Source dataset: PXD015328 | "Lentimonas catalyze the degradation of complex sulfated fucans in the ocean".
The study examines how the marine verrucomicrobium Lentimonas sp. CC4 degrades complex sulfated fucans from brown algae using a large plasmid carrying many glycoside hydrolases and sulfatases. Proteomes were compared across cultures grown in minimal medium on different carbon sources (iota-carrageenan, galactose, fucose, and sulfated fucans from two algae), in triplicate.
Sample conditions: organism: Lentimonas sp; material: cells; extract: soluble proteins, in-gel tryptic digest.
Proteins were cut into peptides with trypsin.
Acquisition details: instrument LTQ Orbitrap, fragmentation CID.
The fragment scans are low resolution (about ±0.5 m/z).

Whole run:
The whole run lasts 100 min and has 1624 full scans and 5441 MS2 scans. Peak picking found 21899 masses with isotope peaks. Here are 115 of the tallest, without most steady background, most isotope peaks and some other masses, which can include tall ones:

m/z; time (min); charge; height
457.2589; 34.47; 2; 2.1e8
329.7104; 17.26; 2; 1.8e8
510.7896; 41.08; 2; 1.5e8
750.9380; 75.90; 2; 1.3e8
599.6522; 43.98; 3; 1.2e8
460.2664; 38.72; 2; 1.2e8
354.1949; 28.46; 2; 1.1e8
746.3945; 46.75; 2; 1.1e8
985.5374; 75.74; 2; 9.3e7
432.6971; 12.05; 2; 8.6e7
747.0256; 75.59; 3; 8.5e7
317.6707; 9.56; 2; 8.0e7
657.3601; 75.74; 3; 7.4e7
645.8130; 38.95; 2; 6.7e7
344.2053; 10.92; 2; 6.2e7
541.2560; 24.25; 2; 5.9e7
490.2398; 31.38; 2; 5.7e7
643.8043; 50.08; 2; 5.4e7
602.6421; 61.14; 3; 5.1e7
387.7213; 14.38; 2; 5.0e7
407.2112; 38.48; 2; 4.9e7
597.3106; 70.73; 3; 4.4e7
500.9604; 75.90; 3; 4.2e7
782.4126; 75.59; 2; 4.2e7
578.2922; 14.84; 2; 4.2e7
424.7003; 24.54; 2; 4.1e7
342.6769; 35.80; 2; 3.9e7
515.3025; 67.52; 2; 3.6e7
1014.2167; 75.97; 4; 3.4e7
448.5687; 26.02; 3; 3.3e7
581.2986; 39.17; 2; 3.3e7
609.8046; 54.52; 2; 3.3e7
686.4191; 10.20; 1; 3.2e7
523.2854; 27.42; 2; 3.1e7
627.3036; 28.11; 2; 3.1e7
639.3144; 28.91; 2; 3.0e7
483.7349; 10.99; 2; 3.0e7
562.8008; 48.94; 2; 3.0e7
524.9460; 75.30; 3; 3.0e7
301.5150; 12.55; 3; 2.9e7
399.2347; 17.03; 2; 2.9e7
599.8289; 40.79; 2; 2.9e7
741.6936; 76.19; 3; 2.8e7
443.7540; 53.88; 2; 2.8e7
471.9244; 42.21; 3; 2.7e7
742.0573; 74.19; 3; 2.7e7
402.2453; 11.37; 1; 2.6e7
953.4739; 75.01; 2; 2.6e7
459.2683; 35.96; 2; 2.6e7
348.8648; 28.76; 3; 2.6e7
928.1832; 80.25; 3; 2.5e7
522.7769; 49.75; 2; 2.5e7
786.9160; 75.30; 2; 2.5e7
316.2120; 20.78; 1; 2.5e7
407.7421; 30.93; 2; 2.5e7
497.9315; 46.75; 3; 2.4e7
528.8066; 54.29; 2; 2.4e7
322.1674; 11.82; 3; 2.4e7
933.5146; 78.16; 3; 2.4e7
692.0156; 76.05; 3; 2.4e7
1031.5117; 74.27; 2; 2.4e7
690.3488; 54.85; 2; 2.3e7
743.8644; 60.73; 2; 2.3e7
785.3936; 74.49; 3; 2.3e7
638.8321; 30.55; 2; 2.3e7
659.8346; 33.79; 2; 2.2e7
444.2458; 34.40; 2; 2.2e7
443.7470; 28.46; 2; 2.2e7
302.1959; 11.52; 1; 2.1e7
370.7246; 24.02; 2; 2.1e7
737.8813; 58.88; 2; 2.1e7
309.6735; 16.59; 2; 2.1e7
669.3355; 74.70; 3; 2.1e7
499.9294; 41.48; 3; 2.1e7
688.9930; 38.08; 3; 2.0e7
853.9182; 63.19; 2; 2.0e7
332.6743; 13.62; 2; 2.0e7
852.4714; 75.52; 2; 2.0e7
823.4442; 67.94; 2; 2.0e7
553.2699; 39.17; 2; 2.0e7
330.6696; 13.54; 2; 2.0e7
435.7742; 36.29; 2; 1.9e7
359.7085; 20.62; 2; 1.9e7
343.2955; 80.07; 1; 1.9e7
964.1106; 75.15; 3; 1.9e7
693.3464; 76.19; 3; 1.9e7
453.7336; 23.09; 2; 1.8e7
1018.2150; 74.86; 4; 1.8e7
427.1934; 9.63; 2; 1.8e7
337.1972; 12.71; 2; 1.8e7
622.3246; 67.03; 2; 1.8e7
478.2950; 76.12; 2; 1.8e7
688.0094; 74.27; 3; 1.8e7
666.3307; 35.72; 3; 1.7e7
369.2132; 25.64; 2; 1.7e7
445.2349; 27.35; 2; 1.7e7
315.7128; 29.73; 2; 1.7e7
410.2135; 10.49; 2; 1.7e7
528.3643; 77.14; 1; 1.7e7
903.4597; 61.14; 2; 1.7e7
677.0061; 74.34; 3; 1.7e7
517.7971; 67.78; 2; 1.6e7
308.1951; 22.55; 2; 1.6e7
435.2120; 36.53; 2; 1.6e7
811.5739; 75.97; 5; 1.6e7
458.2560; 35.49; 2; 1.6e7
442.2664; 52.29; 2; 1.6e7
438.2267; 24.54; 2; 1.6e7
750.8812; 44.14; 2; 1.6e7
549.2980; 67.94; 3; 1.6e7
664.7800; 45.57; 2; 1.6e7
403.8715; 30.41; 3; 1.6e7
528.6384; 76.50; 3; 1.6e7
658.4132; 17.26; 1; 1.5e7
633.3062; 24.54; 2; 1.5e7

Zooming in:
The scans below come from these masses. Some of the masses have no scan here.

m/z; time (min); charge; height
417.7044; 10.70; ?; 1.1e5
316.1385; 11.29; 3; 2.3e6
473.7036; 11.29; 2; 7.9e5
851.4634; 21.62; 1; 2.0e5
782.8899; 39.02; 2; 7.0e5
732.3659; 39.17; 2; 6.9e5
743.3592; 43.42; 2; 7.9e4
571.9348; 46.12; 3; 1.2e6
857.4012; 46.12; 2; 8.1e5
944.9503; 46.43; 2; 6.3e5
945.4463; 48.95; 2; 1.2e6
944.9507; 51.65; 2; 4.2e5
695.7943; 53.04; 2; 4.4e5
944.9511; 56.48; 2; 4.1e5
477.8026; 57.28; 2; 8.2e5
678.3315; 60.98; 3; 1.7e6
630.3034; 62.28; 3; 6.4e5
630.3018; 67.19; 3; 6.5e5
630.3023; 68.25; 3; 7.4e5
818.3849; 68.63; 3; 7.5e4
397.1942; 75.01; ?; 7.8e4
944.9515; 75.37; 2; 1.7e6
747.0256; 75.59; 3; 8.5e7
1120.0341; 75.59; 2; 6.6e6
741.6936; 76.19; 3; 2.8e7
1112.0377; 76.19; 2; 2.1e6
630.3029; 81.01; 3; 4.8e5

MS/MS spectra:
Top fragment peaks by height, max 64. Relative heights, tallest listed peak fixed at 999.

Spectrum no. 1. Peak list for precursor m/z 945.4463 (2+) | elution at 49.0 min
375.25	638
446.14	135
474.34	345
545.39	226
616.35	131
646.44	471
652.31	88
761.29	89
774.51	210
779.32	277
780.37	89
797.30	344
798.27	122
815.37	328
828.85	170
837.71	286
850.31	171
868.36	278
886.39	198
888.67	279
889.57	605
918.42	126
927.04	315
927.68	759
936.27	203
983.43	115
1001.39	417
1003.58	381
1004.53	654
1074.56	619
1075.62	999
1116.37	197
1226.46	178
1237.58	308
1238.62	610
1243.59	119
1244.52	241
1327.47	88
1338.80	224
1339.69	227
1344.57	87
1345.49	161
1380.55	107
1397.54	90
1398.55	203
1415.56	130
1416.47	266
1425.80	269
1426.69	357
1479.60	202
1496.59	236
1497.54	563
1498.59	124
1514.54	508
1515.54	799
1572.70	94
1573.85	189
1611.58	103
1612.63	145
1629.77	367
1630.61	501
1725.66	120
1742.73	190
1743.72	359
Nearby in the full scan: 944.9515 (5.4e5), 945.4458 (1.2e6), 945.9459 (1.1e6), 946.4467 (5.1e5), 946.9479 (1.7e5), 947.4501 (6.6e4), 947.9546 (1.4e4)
First choice: SQTFSTYADN(deam)QTAVDIK (0.95)
Annotated peaks: y3 +DIK 375.25; y4 +V 474.34; y5 +A 545.39; y6 +T 646.44; y7 +Q 774.51; y8 +N(deam) 889.57; y9 +D 1004.53; y10 +A 1075.62; y11 +Y 1238.62; y12 +T 1339.69; y13 +S 1426.69; y14 +F 1573.85; b6 652.31; b7 +Y 815.37; b8 +A 886.39; b9 +D 1001.39; b10 +N(deam) 1116.37; b11 +Q 1244.52; b12 +T 1345.49; b13 +A 1416.47; b15 +VD 1630.61; b16 +I 1743.72; b4-H2O 446.14; b7-H2O 797.30; b8-H2O 868.36; b9-H2O 983.43; b11-H2O 1226.46; b12-H2O 1327.47; b13-H2O 1398.55; b15-H2O 1612.63; parent-H2O^2+ 936.27

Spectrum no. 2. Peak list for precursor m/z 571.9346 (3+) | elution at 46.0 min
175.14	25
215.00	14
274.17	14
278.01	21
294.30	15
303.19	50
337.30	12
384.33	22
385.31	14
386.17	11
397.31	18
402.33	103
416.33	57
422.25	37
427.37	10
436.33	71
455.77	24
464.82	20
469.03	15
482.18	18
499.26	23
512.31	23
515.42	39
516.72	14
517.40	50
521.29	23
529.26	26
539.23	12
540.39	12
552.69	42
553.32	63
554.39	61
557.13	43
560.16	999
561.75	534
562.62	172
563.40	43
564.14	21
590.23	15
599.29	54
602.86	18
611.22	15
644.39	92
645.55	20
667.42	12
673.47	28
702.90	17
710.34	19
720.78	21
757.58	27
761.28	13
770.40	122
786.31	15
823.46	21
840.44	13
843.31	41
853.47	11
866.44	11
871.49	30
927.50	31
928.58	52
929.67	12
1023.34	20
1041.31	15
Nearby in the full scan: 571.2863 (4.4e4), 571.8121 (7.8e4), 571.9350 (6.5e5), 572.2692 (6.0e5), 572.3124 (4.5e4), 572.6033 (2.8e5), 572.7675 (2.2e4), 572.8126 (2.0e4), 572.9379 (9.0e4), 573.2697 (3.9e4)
First choice: QYAEM(ox)FGPTVGDQVR (0.95)
Annotated peaks: y1 +R 175.14; y3 +QV 402.33; y4 +D 517.40; y6 +VG 673.47; y8 +PT 871.49; y8^2+ 436.33; y9 +G 928.58; b7 843.31; b7^2+ 422.25; b9^2+ +PT 521.29; b11^2+ +VG 599.29; b14^2+ +DQV 770.40; y3-H2O 384.33; y4-H2O 499.26; y9-H2O^2+ 455.77; b9-H2O^2+ 512.31; b10-H2O^2+ 561.75; y9 isotope 929.67

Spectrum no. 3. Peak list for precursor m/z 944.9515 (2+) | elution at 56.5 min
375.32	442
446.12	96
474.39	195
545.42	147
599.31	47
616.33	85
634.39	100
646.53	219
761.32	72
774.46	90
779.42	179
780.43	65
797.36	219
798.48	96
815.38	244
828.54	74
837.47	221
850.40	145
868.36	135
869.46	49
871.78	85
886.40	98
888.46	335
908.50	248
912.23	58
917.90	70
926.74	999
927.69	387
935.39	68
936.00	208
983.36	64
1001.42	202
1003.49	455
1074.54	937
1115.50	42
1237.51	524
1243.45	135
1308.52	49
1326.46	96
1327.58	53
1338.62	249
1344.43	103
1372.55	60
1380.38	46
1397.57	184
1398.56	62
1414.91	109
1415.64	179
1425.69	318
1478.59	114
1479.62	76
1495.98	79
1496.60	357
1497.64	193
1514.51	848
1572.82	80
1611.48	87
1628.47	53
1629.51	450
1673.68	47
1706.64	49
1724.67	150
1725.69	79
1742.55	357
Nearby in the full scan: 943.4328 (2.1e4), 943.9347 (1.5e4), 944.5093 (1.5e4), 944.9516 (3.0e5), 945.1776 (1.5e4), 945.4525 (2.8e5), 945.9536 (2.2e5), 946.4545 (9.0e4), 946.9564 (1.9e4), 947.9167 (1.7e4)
Compared with scan 1, the neutral mass is about 0.99 Da lighter. Shared peaks include that scan's b7, b8, b9, y3, y4, y5, y6 and y7.
First choice: SQTFSTYADNQTAVDIK (0.99)
Annotated peaks: y3 +DIK 375.32; y4 +V 474.39; y5 +A 545.42; y6 +T 646.53; y7 +Q 774.46; y8 +N 888.46; y9 +D 1003.49; y10 +A 1074.54; y11 +Y 1237.51; y12 +T 1338.62; y13 +S 1425.69; y14 +F 1572.82; y15 +T 1673.68; y15^2+ 837.47; b7 815.38; b8 +A 886.40; b9 +D 1001.42; b10 +N 1115.50; b11 +Q 1243.45; b12 +T 1344.43; b13 +A 1415.64; y15-H2O^2+ 828.54; b4-H2O 446.12; b6-H2O 634.39; b7-H2O 797.36; b8-H2O 868.36; b9-H2O 983.36; b13-H2O 1397.57; b14-H2O 1496.60; parent-H2O^2+ 936.00; b7-H2O isotope 798.48

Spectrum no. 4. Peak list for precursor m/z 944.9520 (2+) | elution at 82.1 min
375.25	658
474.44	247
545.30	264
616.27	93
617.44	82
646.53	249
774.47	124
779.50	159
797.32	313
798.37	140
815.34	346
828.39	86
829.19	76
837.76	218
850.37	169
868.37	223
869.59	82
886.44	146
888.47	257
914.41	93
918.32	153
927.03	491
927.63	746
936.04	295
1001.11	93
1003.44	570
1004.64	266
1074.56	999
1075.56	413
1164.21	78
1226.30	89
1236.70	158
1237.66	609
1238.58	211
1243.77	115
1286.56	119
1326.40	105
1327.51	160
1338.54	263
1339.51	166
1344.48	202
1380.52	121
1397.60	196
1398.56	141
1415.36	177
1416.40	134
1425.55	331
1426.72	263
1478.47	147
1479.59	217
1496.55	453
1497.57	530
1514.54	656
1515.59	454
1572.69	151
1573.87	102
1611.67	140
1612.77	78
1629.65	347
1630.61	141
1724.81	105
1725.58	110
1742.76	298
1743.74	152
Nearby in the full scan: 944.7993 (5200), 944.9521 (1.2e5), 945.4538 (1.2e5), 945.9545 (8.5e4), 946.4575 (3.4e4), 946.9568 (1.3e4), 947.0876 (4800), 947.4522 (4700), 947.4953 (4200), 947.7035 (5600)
The same precursor as scan 3, but 26 min later. Shared peaks include scan 3's y7, y8, y9, y10, y11, y12, y13 and y14.
First choice: SQTFSTYADNQTAVDIK (0.99)
Annotated peaks: y3 +DIK 375.25; y5 +AV 545.30; y7 +QT 774.47; y8 +N 888.47; y9 +D 1003.44; y10 +A 1074.56; y11 +Y 1237.66; y12 +T 1338.54; y13 +S 1425.55; y14 +F 1572.69; b7 815.34; b8 +A 886.44; b12 1344.48; b14 +AV 1514.54; b15 +D 1629.65; b16 +I 1742.76; y15-H2O^2+ 828.39; b7-H2O 797.32; b8-H2O 868.37; b12-NH3 1327.51; b13-H2O 1397.60; b14-H2O 1496.55; b15-H2O 1611.67; b16-H2O 1724.81; parent-H2O^2+ 936.04; y9 isotope 1004.64; y10 isotope 1075.56; y11 isotope 1238.58; y12 isotope 1339.51; y13 isotope 1426.72; b14 isotope 1515.59; y14 isotope 1573.87; b15 isotope 1630.61; b16 isotope 1743.74

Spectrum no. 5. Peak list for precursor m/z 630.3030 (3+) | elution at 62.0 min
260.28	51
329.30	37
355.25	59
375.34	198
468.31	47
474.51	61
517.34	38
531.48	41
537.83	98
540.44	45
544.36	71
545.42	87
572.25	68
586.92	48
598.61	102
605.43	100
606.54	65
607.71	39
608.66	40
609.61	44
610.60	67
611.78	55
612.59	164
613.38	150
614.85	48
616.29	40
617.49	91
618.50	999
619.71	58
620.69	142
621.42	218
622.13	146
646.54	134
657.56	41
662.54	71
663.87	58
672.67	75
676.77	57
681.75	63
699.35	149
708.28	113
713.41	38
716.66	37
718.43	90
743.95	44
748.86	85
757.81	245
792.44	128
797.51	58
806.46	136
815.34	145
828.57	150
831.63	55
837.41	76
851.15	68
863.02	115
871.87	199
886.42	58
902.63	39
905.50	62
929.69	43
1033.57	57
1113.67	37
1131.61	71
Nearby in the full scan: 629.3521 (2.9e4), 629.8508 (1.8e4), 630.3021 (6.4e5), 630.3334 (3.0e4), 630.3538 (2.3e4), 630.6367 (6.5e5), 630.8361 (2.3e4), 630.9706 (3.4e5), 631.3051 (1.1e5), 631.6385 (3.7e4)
The same neutral mass as scan 3, at another charge, but 6 min later. Recurring here: scan 3's b8, y3, y4, y5, y6 and y15^2+.
First choice: SQTFSTYADNQTAVDIK (0.99)
Annotated peaks: y2 +IK 260.28; y3 +D 375.34; y4 +V 474.51; y5 +A 545.42; y6 +T 646.54; y10^2+ 537.83; y13^2+ +STY 713.41; y15^2+ +TF 837.41; b8 886.42; b13^2+ 708.28; b14^2+ +V 757.81; b16^2+ +DI 871.87; y15-H2O^2+ 828.57; b7-H2O 797.51; b13-H2O^2+ 699.35; b14-H2O^2+ 748.86; b15-H2O^2+ 806.46; b16-H2O^2+ 863.02; b7 or b15^2+ 815.34

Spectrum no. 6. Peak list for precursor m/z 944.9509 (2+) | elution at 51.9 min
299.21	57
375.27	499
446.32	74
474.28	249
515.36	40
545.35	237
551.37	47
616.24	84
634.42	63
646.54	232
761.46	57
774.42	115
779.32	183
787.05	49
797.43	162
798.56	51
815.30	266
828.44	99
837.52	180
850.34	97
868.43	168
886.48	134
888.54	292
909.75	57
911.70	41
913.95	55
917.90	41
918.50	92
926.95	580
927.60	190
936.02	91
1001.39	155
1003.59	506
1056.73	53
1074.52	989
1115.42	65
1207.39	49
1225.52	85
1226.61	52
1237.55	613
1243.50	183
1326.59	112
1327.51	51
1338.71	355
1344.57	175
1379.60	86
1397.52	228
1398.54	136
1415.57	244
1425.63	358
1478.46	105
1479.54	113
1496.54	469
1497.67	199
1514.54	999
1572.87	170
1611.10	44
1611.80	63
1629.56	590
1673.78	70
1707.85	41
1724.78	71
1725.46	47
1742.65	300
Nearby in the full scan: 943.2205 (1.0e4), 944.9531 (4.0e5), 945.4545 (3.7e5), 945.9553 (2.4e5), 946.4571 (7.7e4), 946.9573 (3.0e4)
Same neutral mass as scan 5, in a different charge state, but 10 min earlier. The peaks in common include that scan's b8, y3, y4, y5, y6 and y15^2+.
First choice: SQTFSTYADNQTAVDIK (0.99)
Annotated peaks: y3 +DIK 375.27; y4 +V 474.28; y5 +A 545.35; y6 +T 646.54; y7 +Q 774.42; y8 +N 888.54; y9 +D 1003.59; y10 +A 1074.52; y11 +Y 1237.55; y12 +T 1338.71; y13 +S 1425.63; y14 +F 1572.87; y14^2+ 787.05; y15 +T 1673.78; y15^2+ 837.52; b5 551.37; b7 +TY 815.30; b8 +A 886.48; b9 +D 1001.39; b10 +N 1115.42; b11 +Q 1243.50; b12 +T 1344.57; b13 +A 1415.57; b14 +V 1514.54; b15 +D 1629.56; b16 +I 1742.65; y15-H2O^2+ 828.44; b3-H2O 299.21; b4-H2O 446.32; b6-H2O 634.42; b7-H2O 797.43; b8-H2O 868.43; b11-H2O 1225.52; b12-H2O 1326.59; b13-H2O 1397.52; b14-H2O 1496.54; b15-H2O 1611.80; b16-H2O 1724.78; parent-H2O^2+ 936.02; b7-H2O isotope 798.56

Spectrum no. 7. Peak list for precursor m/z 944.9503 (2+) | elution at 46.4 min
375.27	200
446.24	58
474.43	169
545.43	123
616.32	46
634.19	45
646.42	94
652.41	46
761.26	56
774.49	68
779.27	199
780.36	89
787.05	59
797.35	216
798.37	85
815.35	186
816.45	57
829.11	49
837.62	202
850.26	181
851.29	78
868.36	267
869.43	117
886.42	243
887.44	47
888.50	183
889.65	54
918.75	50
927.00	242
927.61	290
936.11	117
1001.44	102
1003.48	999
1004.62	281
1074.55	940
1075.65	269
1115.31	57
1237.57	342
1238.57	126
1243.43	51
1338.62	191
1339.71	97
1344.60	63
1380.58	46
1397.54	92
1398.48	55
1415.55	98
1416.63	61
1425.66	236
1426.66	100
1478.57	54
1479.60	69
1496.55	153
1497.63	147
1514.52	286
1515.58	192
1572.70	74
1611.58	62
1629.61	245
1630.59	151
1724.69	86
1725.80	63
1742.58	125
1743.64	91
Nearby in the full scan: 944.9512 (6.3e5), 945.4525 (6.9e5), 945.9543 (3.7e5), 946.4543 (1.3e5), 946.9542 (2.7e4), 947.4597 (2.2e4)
Same neutral mass as scan 5, in a different charge state, but 16 min earlier. The peaks in common include that scan's b8, y3, y4, y5, y6 and y15^2+.
First choice: SQTFSTYADNQTAVDIK (0.99)
Annotated peaks: y3 +DIK 375.27; y4 +V 474.43; y5 +A 545.43; y6 +T 646.42; y7 +Q 774.49; y8 +N 888.50; y9 +D 1003.48; y10 +A 1074.55; y11 +Y 1237.57; y12 +T 1338.62; y13 +S 1425.66; y14 +F 1572.70; y14^2+ 787.05; y15^2+ +T 837.62; b6 652.41; b7 +Y 815.35; b8 +A 886.42; b9 +D 1001.44; b10 +N 1115.31; b11 +Q 1243.43; b12 +T 1344.60; b13 +A 1415.55; b14 +V 1514.52; b15 +D 1629.61; b4-H2O 446.24; b6-H2O 634.19; b7-H2O 797.35; b8-H2O 868.36; b13-H2O 1397.54; b15-H2O 1611.58; b16-H2O 1724.69; parent-H2O^2+ 936.11; b7 isotope 816.45; b8-H2O isotope 869.43; b8 isotope 887.44; y8 isotope 889.65; y9 isotope 1004.62; y10 isotope 1075.65; y11 isotope 1238.57; y12 isotope 1339.71; b13 isotope 1416.63; y13 isotope 1426.66; b14 isotope 1515.58; b15 isotope 1630.59

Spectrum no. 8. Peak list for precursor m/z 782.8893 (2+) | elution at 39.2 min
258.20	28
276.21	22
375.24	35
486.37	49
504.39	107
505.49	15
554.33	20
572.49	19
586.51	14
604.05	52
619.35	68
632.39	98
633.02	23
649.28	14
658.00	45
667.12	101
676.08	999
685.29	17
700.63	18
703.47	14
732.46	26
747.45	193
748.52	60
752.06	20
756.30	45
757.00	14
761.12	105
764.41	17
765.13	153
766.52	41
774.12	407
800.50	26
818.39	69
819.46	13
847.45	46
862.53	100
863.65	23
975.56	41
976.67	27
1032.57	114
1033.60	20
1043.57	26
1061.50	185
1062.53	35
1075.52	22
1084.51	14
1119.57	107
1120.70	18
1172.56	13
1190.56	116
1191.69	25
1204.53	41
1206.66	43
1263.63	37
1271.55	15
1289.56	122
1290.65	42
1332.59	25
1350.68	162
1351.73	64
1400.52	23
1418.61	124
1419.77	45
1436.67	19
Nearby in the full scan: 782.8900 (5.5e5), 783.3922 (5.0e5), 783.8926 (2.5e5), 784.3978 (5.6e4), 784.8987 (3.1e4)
First choice: TISGSSGLDKDEVEK (0.99)
Annotated peaks: y2 +EK 276.21; y3 +V 375.24; y4 +E 504.39; y5 +D 619.35; y6 +K 747.45; y7 +D 862.53; y8 +L 975.56; y9 +G 1032.57; y10 +S 1119.57; y11 +S 1206.66; y11^2+ 604.05; y12 +G 1263.63; y12^2+ 632.39; y13 +S 1350.68; y13^2+ 676.08; y14^2+ +I 732.46; b8 703.47; b9 +D 818.39; b11 +KD 1061.50; b12 +E 1190.56; b13 +V 1289.56; b14 +E 1418.61; y2-H2O 258.20; y4-H2O 486.37; y13-H2O 1332.59; y13-H2O^2+ 667.12; b9-H2O 800.50; b11-H2O 1043.57; b12-H2O 1172.56; parent-H2O^2+ 774.12; y4 isotope 505.49; y6 isotope 748.52; b9 isotope 819.46; y7 isotope 863.65; y8 isotope 976.67; b11 isotope 1062.53; y10 isotope 1120.70; b12 isotope 1191.69; b13 isotope 1290.65; y13 isotope 1351.73; b14 isotope 1419.77

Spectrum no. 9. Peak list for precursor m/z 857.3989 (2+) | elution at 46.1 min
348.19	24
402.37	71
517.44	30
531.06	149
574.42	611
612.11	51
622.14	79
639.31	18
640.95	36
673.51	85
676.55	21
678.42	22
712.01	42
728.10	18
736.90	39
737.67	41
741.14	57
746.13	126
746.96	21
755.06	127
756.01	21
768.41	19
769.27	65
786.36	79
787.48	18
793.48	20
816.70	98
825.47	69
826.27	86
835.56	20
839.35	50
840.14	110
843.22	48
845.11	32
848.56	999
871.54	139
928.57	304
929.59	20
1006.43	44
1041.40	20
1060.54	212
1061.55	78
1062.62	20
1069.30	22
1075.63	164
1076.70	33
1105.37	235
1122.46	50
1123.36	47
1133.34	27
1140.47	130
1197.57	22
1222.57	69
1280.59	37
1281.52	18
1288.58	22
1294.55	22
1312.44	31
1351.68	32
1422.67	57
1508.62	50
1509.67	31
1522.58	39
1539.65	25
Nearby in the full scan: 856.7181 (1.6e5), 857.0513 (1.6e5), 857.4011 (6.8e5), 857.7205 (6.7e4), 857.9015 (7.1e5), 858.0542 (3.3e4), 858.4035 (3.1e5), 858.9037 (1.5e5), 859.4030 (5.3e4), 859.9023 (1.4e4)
The same neutral mass as scan 2, at another charge and at about the same time. The peaks in common include that scan's b7, y3, y4, y6, y8 and y9.
First choice: QYAEM(ox)FGPTVGDQVR (0.99)
Annotated peaks: y3 +QVR 402.37; y4 +D 517.44; y5 +G 574.42; y6 +V 673.51; y8 +PT 871.54; y9 +G 928.57; y10 +F 1075.63; y11 +M(ox) 1222.57; y11^2+ 612.11; y12 +E 1351.68; y12^2+ 676.55; y13^2+ +A 712.01; b5 639.31; b6 +F 786.36; b7 +G 843.22; b9 +PT 1041.40; b10 +V 1140.47; b11 +G 1197.57; b12 +D 1312.44; b14 +QV 1539.65; b6-H2O 768.41; b6-NH3 769.27; b7-H2O 825.47; b7-NH3 826.27; b10-H2O 1122.46; b12-H2O 1294.55; b14-NH3 1522.58; parent-H2O^2+ 848.56; b6 isotope 787.48; y9 isotope 929.59; y10 isotope 1076.70

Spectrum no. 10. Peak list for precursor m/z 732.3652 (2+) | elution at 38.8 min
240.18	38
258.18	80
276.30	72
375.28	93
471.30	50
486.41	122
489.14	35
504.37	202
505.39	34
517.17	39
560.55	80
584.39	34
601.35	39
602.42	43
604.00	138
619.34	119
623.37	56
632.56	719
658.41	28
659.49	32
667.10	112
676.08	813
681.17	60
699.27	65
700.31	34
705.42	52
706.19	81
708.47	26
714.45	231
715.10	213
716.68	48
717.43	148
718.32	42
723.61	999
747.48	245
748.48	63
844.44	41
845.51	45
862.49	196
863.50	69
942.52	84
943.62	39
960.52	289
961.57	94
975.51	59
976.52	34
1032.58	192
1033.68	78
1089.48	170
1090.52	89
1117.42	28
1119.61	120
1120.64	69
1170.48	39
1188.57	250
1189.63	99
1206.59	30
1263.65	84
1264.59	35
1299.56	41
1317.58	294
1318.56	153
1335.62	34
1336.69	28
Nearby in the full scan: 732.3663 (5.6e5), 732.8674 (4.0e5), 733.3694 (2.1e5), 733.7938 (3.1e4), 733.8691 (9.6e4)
Compared with scan 8, this peptide measures about 101.05 Da lighter. Shared peaks include scan 8's y8, y9, y10, y11, y11^2+, y12, y12^2+ and y13^2+. Shifted by that mass: that scan's b8 to 602.42 (b7 here), b9 to 717.43 (b8 here), b11 to 960.52 (b10 here), b12 to 1089.48 (b11 here), b13 to 1188.57 (b12 here).
First choice: ISGSSGLDKDEVEK (0.99)
Annotated peaks: y2 +EK 276.30; y3 +V 375.28; y4 +E 504.37; y5 +D 619.34; y6 +K 747.48; y7 +D 862.49; y8 +L 975.51; y9 +G 1032.58; y10 +S 1119.61; y10^2+ 560.55; y11 +S 1206.59; y11^2+ 604.00; y12 +G 1263.65; y12^2+ 632.56; y13^2+ +S 676.08; b6 489.14; b7 +L 602.42; b8 +D 717.43; b9 +K 845.51; b10 +D 960.52; b11 +E 1089.48; b12 +V 1188.57; b13 +E 1317.58; y4-H2O 486.41; y5-H2O 601.35; y7-H2O 844.44; y13-H2O^2+ 667.10; b3-H2O 240.18; b6-H2O 471.30; b7-H2O 584.39; b10-H2O 942.52; parent-H2O^2+ 723.61; y4 isotope 505.39; b8 isotope 718.32; y6 isotope 748.48; y7 isotope 863.50; b10 isotope 961.57; y8 isotope 976.52; y9 isotope 1033.68; b11 isotope 1090.52; y10 isotope 1120.64; y12 isotope 1264.59; b13 isotope 1318.56

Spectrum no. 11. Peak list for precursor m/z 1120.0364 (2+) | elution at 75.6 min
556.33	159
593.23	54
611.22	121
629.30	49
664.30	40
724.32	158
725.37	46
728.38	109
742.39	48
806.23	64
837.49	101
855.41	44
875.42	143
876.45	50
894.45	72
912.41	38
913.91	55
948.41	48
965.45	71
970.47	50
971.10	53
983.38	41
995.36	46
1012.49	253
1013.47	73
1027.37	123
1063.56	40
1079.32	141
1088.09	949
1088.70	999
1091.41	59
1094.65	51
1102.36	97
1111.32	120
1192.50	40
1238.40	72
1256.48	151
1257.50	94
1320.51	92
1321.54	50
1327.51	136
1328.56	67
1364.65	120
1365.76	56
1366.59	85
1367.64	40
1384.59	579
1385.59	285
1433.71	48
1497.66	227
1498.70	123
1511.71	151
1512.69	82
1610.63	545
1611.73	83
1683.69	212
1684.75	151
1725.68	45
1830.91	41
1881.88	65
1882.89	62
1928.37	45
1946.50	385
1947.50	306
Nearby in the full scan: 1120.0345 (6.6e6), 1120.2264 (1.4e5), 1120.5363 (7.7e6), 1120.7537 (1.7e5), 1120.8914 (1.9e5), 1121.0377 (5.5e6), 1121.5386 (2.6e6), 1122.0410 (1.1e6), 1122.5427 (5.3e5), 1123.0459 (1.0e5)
First choice: SVILTDILGAEDHFGDM(ox)DFK (0.99)
Annotated peaks: y4 556.33; y6 +GD 728.38; y7 +F 875.42; y8 +H 1012.49; y10 +ED 1256.48; y11 +A 1327.51; y11^2+ 664.30; y12 +G 1384.59; y13 +L 1497.66; y14 +I 1610.63; y15 +D 1725.68; y16^2+ +T 913.91; y17^2+ +L 970.47; y18^2+ +I 1027.37; b6 629.30; b7 +I 742.39; b8 +L 855.41; b9 +G 912.41; b13 1364.65; b14 +F 1511.71; b16 +GD 1683.69; b17 +M(ox) 1830.91; y8-NH3 995.36; y10-H2O 1238.40; y12-H2O 1366.59; b6-H2O 611.22; b7-H2O 724.32; b8-H2O 837.49; b9-H2O 894.45; b10-H2O 965.45; b11-H2O 1094.65; parent-H2O^2+ 1111.32; b7-H2O isotope 725.37; y7 isotope 876.45; y8 isotope 1013.47; y10 isotope 1257.50; y11 isotope 1328.56; b13 isotope 1365.76; y12 isotope 1385.59; y13 isotope 1498.70; b14 isotope 1512.69; y14 isotope 1611.73; b16 isotope 1684.75

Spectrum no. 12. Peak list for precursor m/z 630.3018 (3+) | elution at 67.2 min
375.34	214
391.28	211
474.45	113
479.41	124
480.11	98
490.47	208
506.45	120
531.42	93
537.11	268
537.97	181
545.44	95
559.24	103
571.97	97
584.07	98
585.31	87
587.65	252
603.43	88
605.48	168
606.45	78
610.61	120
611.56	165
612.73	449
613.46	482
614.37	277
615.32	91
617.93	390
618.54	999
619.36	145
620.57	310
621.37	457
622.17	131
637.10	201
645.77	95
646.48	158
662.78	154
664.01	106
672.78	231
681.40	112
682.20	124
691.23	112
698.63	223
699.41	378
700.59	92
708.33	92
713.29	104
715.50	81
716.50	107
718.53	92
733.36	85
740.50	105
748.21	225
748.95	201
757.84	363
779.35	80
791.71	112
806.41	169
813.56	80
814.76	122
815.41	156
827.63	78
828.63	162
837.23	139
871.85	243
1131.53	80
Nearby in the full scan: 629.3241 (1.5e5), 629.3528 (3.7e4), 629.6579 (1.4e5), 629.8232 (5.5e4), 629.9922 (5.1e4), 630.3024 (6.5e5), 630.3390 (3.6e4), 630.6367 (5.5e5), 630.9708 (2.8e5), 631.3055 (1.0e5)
The same neutral mass as scan 7, in a different charge state, but 21 min later. Recurring here: that scan's y3, y4, y5 and y6.
First choice: SQTFSTYADNQTAVDIK (0.90)
Annotated peaks: y3 +DIK 375.34; y4 +V 474.45; y5 +A 545.44; y6 +T 646.48; y13^2+ 713.29; b12^2+ 672.78; b13^2+ +A 708.33; b14^2+ +V 757.84; b16^2+ +DI 871.85; b11-H2O^2+ 613.46; b13-H2O^2+ 699.41; b7 or b15^2+ 815.41

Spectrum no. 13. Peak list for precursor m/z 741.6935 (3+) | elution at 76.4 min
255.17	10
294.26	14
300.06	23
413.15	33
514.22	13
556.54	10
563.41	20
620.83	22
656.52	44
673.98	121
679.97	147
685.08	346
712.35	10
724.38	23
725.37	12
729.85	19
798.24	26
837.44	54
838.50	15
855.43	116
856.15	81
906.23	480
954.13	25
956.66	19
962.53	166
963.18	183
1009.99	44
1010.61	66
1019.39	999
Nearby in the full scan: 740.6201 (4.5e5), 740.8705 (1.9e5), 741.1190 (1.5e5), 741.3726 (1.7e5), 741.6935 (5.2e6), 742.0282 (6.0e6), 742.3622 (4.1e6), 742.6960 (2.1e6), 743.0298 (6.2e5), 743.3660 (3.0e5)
Relative to scan 11, this peptide measures about 16.00 Da lighter. Moved by the same mass, divided by the ion's charge: scan 11's y11^2+ to 656.52, y16^2+ to 906.23, y17^2+ to 962.53, y18^2+ to 1019.39.
First choice: SVILTDILGAEDHFGDMDFK (0.99)
Annotated peaks: y10^2+ 620.83; y11^2+ +A 656.52; y12^2+ +G 685.08; y14^2+ +IL 798.24; y16^2+ +TD 906.23; y17^2+ +L 962.53; y18^2+ +I 1019.39; y18^3+ 679.97; b3 +SVI 300.06; b4 +L 413.15; b5 +T 514.22; y18-H2O^2+ 1009.99; b7-H2O 724.38; b8-H2O 837.44; b8 or y15^2+ 855.43; b7-H2O isotope 725.37; b8-H2O isotope 838.50

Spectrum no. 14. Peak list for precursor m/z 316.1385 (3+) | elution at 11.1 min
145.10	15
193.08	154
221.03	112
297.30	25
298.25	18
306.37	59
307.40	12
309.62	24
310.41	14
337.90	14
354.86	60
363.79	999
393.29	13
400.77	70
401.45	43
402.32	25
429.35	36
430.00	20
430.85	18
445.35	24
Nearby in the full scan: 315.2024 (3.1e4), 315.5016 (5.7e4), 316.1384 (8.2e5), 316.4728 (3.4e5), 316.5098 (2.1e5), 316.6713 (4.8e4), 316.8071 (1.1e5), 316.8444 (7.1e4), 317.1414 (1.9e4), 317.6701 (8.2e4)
First choice: GYDSDHPR (0.95)
Annotated peaks: y5^2+ 306.37; y6^2+ +D 363.79; y7^2+ +Y 445.35; b2 +GY 221.03; a2 193.08

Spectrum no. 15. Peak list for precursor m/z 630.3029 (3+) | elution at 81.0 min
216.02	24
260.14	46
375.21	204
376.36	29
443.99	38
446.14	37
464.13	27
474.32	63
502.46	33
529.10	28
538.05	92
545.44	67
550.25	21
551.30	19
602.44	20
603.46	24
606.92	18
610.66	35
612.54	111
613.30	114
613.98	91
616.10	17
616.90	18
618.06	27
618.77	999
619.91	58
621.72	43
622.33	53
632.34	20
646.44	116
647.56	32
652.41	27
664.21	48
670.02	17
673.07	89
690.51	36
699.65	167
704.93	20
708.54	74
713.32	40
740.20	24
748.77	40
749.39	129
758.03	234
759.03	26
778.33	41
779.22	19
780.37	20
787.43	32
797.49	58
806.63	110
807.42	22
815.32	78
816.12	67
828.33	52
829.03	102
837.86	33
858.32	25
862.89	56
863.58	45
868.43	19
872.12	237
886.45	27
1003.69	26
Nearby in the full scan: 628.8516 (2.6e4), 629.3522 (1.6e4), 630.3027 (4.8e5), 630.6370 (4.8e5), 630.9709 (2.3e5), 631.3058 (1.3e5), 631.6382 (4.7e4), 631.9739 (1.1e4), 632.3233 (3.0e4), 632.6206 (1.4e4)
The same precursor as scan 5, but 19 min later. The peaks in common include scan 5's b16^2+, y2, y3, y4, y5, y6, y10^2+ and y13^2+.
First choice: SQTFSTYADNQTAVDIK (0.99)
Annotated peaks: y2 +IK 260.14; y3 +D 375.21; y4 +V 474.32; y5 +A 545.44; y6 +T 646.44; y9^2+ +DNQ 502.46; y10^2+ +A 538.05; y13^2+ +STY 713.32; b6 652.41; b8 +YA 886.45; b11^2+ +DNQ 622.33; b12^2+ +T 673.07; b14^2+ +AV 758.03; b16^2+ +DI 872.12; b11-H2O^2+ 613.30; b15-H2O^2+ 806.63; y3 isotope 376.36; y6 isotope 647.56

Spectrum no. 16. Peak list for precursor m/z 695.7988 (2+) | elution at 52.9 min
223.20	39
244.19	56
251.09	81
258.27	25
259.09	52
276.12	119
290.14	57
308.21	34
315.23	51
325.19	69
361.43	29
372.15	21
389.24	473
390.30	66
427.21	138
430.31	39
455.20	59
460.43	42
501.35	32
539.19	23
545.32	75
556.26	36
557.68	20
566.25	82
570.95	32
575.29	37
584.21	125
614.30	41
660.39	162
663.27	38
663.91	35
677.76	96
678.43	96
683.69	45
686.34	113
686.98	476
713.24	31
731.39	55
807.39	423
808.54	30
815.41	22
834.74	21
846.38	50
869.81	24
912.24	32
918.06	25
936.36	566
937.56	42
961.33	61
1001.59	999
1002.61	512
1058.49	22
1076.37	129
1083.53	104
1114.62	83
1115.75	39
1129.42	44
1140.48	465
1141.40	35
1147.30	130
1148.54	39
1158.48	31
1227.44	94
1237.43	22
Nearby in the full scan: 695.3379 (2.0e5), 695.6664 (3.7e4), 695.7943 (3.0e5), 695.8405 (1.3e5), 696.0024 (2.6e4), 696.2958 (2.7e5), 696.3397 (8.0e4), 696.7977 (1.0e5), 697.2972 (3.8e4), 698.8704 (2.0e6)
First choice: YSGFEFDDDAPK (0.90)
Annotated peaks: y2 +PK 244.19; y3 +A 315.23; y4 +D 430.31; y5 +D 545.32; y6 +D 660.39; y7 +F 807.39; y8 +E 936.36; y9 +F 1083.53; y10 +G 1140.48; y11 +S 1227.44; y11^2+ 614.30; b2 +YS 251.09; b3 +G 308.21; b4 +F 455.20; b5 +E 584.21; b6 +F 731.39; b7 +D 846.38; b8 +D 961.33; b9 +D 1076.37; b10 +A 1147.30; b3-H2O 290.14; b5-H2O 566.25; b6-H2O 713.24; b9-H2O 1058.49; b10-H2O 1129.42; a2 223.20; a4 427.21; a5 556.26; parent-H2O^2+ 686.98; y7 isotope 808.54; y10 isotope 1141.40

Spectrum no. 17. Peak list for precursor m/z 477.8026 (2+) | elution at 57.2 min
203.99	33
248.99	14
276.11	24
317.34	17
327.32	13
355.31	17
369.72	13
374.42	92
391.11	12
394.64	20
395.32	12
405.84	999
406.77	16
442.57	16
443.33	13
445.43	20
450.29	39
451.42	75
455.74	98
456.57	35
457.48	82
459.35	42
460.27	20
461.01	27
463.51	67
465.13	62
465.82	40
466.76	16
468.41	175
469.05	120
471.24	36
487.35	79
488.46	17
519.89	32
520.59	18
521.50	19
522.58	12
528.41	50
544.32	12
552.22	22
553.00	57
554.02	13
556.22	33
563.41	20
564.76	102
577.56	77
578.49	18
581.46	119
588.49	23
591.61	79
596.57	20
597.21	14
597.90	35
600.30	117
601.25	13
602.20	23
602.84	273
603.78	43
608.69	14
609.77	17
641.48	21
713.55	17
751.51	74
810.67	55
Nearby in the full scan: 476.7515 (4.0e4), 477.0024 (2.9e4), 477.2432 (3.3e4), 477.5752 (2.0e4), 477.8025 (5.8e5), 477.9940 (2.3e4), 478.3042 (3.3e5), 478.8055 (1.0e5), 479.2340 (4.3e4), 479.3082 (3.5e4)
First choice: GSPLIIGIGK (0.98)
Annotated peaks: y4 374.42; y5 +I 487.35; y6 +I 600.30; y8 +PL 810.67; y8^2+ 405.84; b5 468.41; b6 +I 581.46; b8 +GI 751.51; b5-H2O 450.29; b6-H2O 563.41; parent-H2O^2+ 469.05; y5 isotope 488.46; y6 isotope 601.25

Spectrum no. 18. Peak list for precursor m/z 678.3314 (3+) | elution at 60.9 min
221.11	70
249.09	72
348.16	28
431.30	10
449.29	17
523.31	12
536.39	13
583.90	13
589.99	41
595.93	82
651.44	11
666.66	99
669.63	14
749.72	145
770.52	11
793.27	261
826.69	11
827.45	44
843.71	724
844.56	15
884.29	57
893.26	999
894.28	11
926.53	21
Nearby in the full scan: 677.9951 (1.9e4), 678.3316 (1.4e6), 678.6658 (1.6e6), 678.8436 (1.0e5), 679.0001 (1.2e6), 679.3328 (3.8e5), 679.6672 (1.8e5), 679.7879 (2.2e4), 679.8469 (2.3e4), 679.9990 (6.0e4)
First choice: TFVTSPMQESVADWHGLK (0.90)
Annotated peaks: y13^2+ 749.72; y14^2+ +S 793.27; y15^2+ +T 843.71; y16^2+ +V 893.26; b2 +TF 249.09; b3 +V 348.16; b4 +T 449.29; a2 221.11

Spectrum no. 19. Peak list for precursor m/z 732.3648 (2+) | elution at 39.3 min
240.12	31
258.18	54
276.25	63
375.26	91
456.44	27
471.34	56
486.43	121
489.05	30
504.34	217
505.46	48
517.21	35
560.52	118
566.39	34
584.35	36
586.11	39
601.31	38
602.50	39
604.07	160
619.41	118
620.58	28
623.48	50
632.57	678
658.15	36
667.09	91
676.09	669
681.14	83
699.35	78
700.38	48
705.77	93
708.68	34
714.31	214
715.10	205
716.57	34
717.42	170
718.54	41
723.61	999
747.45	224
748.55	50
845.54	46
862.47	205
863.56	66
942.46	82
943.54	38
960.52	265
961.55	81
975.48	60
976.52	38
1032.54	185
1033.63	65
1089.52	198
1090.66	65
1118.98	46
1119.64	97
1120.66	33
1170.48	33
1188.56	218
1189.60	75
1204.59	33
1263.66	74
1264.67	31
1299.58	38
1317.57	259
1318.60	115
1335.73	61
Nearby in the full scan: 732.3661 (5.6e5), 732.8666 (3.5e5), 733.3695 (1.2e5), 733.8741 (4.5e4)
Same precursor as scan 10. The peaks in common include scan 10's y8, y9, y10, y10^2+, y11^2+, y12, y12^2+ and y13^2+.
First choice: ISGSSGLDKDEVEK (0.99)
Annotated peaks: y2 +EK 276.25; y3 +V 375.26; y4 +E 504.34; y5 +D 619.41; y6 +K 747.45; y7 +D 862.47; y8 +L 975.48; y9 +G 1032.54; y10 +S 1119.64; y10^2+ 560.52; y11^2+ +S 604.07; y12 +G 1263.66; y12^2+ 632.57; y13^2+ +S 676.09; b7 602.50; b8 +D 717.42; b9 +K 845.54; b10 +D 960.52; b11 +E 1089.52; b12 +V 1188.56; b13 +E 1317.57; y5-H2O 601.31; y13-H2O^2+ 667.09; b3-H2O 240.12; b6-H2O 471.34; b7-H2O 584.35; b8-H2O 699.35; b10-H2O 942.46; b13-H2O 1299.58; parent-H2O^2+ 723.61; y4 isotope 505.46; y5 isotope 620.58; b8 isotope 718.54; y6 isotope 748.55; y7 isotope 863.56; b10 isotope 961.55; y8 isotope 976.52; y9 isotope 1033.63; b11 isotope 1090.66; y10 isotope 1120.66; y12 isotope 1264.67; b13 isotope 1318.60

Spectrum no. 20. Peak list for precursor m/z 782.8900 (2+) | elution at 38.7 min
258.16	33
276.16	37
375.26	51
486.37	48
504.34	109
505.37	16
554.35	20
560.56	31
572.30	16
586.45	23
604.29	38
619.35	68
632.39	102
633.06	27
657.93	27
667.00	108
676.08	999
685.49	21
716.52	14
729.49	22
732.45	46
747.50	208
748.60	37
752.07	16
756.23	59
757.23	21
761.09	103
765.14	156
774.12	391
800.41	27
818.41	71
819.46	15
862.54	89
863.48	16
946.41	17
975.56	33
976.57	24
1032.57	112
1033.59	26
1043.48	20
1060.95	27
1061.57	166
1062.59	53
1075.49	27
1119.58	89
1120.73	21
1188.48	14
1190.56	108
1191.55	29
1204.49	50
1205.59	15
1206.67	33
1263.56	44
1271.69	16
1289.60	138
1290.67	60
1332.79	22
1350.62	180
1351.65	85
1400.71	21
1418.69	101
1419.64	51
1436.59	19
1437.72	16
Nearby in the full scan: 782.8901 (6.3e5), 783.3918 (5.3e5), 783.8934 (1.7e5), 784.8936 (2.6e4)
Same precursor as scan 8. Shared peaks include scan 8's y9, y10, y11, y12, y12^2+, y13, y13^2+ and y14^2+.
First choice: TISGSSGLDKDEVEK (0.99)
Annotated peaks: y2 +EK 276.16; y3 +V 375.26; y4 +E 504.34; y5 +D 619.35; y6 +K 747.50; y7 +D 862.54; y8 +L 975.56; y9 +G 1032.57; y10 +S 1119.58; y10^2+ 560.56; y11 +S 1206.67; y12 +G 1263.56; y12^2+ 632.39; y13 +S 1350.62; y13^2+ 676.08; y14^2+ +I 732.45; b9 818.41; b11 +KD 1061.57; b12 +E 1190.56; b13 +V 1289.60; b14 +E 1418.69; y2-H2O 258.16; y4-H2O 486.37; y6-H2O 729.49; y13-H2O 1332.79; y13-H2O^2+ 667.00; b7-H2O 572.30; b8-H2O 685.49; b9-H2O 800.41; b11-H2O 1043.48; b13-H2O 1271.69; b14-H2O 1400.71; parent-H2O^2+ 774.12; y6 isotope 748.60; b9 isotope 819.46; y7 isotope 863.48; y8 isotope 976.57; b11 isotope 1062.59; y10 isotope 1120.73; b12 isotope 1191.55; b13 isotope 1290.67; y13 isotope 1351.65; b14 isotope 1419.64

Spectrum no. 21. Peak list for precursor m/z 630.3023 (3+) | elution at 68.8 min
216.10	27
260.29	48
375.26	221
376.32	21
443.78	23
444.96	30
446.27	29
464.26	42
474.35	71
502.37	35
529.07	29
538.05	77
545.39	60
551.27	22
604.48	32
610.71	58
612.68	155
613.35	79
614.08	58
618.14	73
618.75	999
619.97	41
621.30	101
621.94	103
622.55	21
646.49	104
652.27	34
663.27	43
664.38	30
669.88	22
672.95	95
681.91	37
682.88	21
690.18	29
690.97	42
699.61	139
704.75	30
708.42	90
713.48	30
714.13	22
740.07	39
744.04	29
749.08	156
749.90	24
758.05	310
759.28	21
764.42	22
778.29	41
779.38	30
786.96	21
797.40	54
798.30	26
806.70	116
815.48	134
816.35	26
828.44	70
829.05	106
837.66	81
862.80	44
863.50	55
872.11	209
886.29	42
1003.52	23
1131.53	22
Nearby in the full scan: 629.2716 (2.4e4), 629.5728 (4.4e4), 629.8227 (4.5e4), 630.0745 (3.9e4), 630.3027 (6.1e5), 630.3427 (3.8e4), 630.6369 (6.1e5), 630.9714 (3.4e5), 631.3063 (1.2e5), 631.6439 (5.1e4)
Same neutral mass as scan 7, at another charge, but 22 min later. Recurring here: that scan's b6, y3, y4, y5, y6, y9, y14^2+ and y15^2+.
First choice: SQTFSTYADNQTAVDIK (0.99)
Annotated peaks: y2 +IK 260.29; y3 +D 375.26; y4 +V 474.35; y5 +A 545.39; y6 +T 646.49; y8^2+ +NQ 444.96; y9 +D 1003.52; y9^2+ 502.37; y12^2+ +TYA 669.88; y13^2+ +S 713.48; y14^2+ +F 786.96; y15^2+ +T 837.66; b2 +SQ 216.10; b4 +TF 464.26; b5 +S 551.27; b6 +T 652.27; b8^2+ +YA 443.78; b12^2+ 672.95; b13^2+ +A 708.42; b14^2+ +V 758.05; b16^2+ +DI 872.11; b4-H2O 446.27; b7-H2O 797.40; b13-H2O^2+ 699.61; b14-H2O^2+ 749.08; b7 or b15^2+ 815.48; y3 isotope 376.32; b7-H2O isotope 798.30

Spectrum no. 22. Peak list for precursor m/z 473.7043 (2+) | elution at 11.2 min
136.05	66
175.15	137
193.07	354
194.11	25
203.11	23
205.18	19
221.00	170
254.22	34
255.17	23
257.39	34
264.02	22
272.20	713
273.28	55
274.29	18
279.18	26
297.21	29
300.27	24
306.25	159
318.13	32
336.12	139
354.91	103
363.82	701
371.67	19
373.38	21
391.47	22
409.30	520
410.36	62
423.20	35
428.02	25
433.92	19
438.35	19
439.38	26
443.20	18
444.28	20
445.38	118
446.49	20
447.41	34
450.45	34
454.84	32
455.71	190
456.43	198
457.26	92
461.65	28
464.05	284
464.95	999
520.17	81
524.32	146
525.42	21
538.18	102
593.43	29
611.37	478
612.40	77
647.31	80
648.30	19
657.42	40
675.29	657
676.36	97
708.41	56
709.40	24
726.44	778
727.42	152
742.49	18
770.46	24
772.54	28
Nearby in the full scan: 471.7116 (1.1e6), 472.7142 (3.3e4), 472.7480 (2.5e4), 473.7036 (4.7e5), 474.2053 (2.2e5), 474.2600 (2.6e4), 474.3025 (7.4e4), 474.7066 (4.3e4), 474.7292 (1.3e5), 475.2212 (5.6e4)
The same neutral mass as scan 14, at another charge and at about the same time. Recurring here: that scan's b2, y5^2+, y6^2+ and y7^2+.
First choice: GYDSDHPR (0.99)
Annotated peaks: y1 +R 175.15; y2 +P 272.20; y3 +H 409.30; y4 +D 524.32; y5 +S 611.37; y5^2+ 306.25; y6 +D 726.44; y6^2+ 363.82; y7^2+ +Y 445.38; b2 +GY 221.00; b3 +D 336.12; b4 +S 423.20; b5 +D 538.18; b6 +H 675.29; y2-H2O 254.22; y6-H2O 708.41; y6-H2O^2+ 354.91; b2-H2O 203.11; b3-H2O 318.13; b5-H2O 520.17; a2 193.07; a6 647.31; parent-H2O^2+ 464.95; Y immonium 136.05; y3 isotope 410.36; y4 isotope 525.42; y5 isotope 612.40; b6 isotope 676.36; y6 isotope 727.42

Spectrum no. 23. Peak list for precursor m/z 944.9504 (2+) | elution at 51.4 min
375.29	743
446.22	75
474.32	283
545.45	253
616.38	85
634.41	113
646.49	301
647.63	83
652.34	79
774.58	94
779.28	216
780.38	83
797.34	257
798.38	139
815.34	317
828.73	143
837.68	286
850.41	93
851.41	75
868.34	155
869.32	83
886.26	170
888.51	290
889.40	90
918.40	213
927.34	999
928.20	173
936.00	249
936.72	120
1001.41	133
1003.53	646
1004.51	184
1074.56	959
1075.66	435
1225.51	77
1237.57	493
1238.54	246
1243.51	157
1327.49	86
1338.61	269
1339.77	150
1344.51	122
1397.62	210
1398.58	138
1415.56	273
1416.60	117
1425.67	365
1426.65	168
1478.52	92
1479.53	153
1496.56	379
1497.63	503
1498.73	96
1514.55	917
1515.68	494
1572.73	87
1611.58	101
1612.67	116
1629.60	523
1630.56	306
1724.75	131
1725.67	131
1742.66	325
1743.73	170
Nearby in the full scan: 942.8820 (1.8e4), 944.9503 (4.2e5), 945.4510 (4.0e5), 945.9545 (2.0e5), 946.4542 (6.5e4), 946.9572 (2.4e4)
The same precursor as scan 7, but 5 min later. Shared peaks include that scan's y8, y9, y10, y11, y12, y13, y14 and y15^2+.
First choice: SQTFSTYADNQTAVDIK (0.99)
Annotated peaks: y3 +DIK 375.29; y4 +V 474.32; y5 +A 545.45; y6 +T 646.49; y8 +NQ 888.51; y9 +D 1003.53; y10 +A 1074.56; y11 +Y 1237.57; y12 +T 1338.61; y13 +S 1425.67; y14 +F 1572.73; y15^2+ +T 837.68; b6 652.34; b7 +Y 815.34; b8 +A 886.26; b9 +D 1001.41; b11 +NQ 1243.51; b12 +T 1344.51; b13 +A 1415.56; b14 +V 1514.55; b15 +D 1629.60; b16 +I 1742.66; b4-H2O 446.22; b6-H2O 634.41; b7-H2O 797.34; b8-H2O 868.34; b11-H2O 1225.51; b12-NH3 1327.49; b13-H2O 1397.62; b14-H2O 1496.56; b14-NH3 1497.63; b15-NH3 1612.67; b16-H2O 1724.75; parent-H2O^2+ 936.00; y6 isotope 647.63; y8 isotope 889.40; y9 isotope 1004.51; y10 isotope 1075.66; y11 isotope 1238.54; y12 isotope 1339.77; b13 isotope 1416.60; y13 isotope 1426.65; b14-NH3 isotope 1498.73; b14 isotope 1515.68; b15 isotope 1630.56; b16-H2O isotope 1725.67; b16 isotope 1743.73

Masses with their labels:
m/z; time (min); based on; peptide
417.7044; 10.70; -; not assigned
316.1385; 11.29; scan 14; GYDSDHPR
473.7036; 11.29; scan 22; GYDSDHPR
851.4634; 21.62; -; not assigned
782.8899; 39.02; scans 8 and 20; TISGSSGLDKDEVEK
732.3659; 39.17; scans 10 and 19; ISGSSGLDKDEVEK
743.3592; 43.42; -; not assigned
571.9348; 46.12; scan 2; QYAEM(ox)FGPTVGDQVR
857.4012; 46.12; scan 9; QYAEM(ox)FGPTVGDQVR
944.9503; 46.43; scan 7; SQTFSTYADNQTAVDIK
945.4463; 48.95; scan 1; SQTFSTYADN(deam)QTAVDIK
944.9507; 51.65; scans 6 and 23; SQTFSTYADNQTAVDIK
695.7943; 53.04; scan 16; YSGFEFDDDAPK
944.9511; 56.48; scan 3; SQTFSTYADNQTAVDIK
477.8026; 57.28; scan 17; GSPLIIGIGK
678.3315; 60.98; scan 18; TFVTSPMQESVADWHGLK
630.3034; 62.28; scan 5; SQTFSTYADNQTAVDIK
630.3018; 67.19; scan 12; SQTFSTYADNQTAVDIK
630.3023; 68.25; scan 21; SQTFSTYADNQTAVDIK
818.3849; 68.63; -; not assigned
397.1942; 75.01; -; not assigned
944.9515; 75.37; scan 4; SQTFSTYADNQTAVDIK
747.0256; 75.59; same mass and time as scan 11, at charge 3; SVILTDILGAEDHFGDM(ox)DFK
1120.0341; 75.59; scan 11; SVILTDILGAEDHFGDM(ox)DFK
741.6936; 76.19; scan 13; SVILTDILGAEDHFGDMDFK
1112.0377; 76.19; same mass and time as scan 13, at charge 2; SVILTDILGAEDHFGDMDFK
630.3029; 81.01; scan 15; SQTFSTYADNQTAVDIK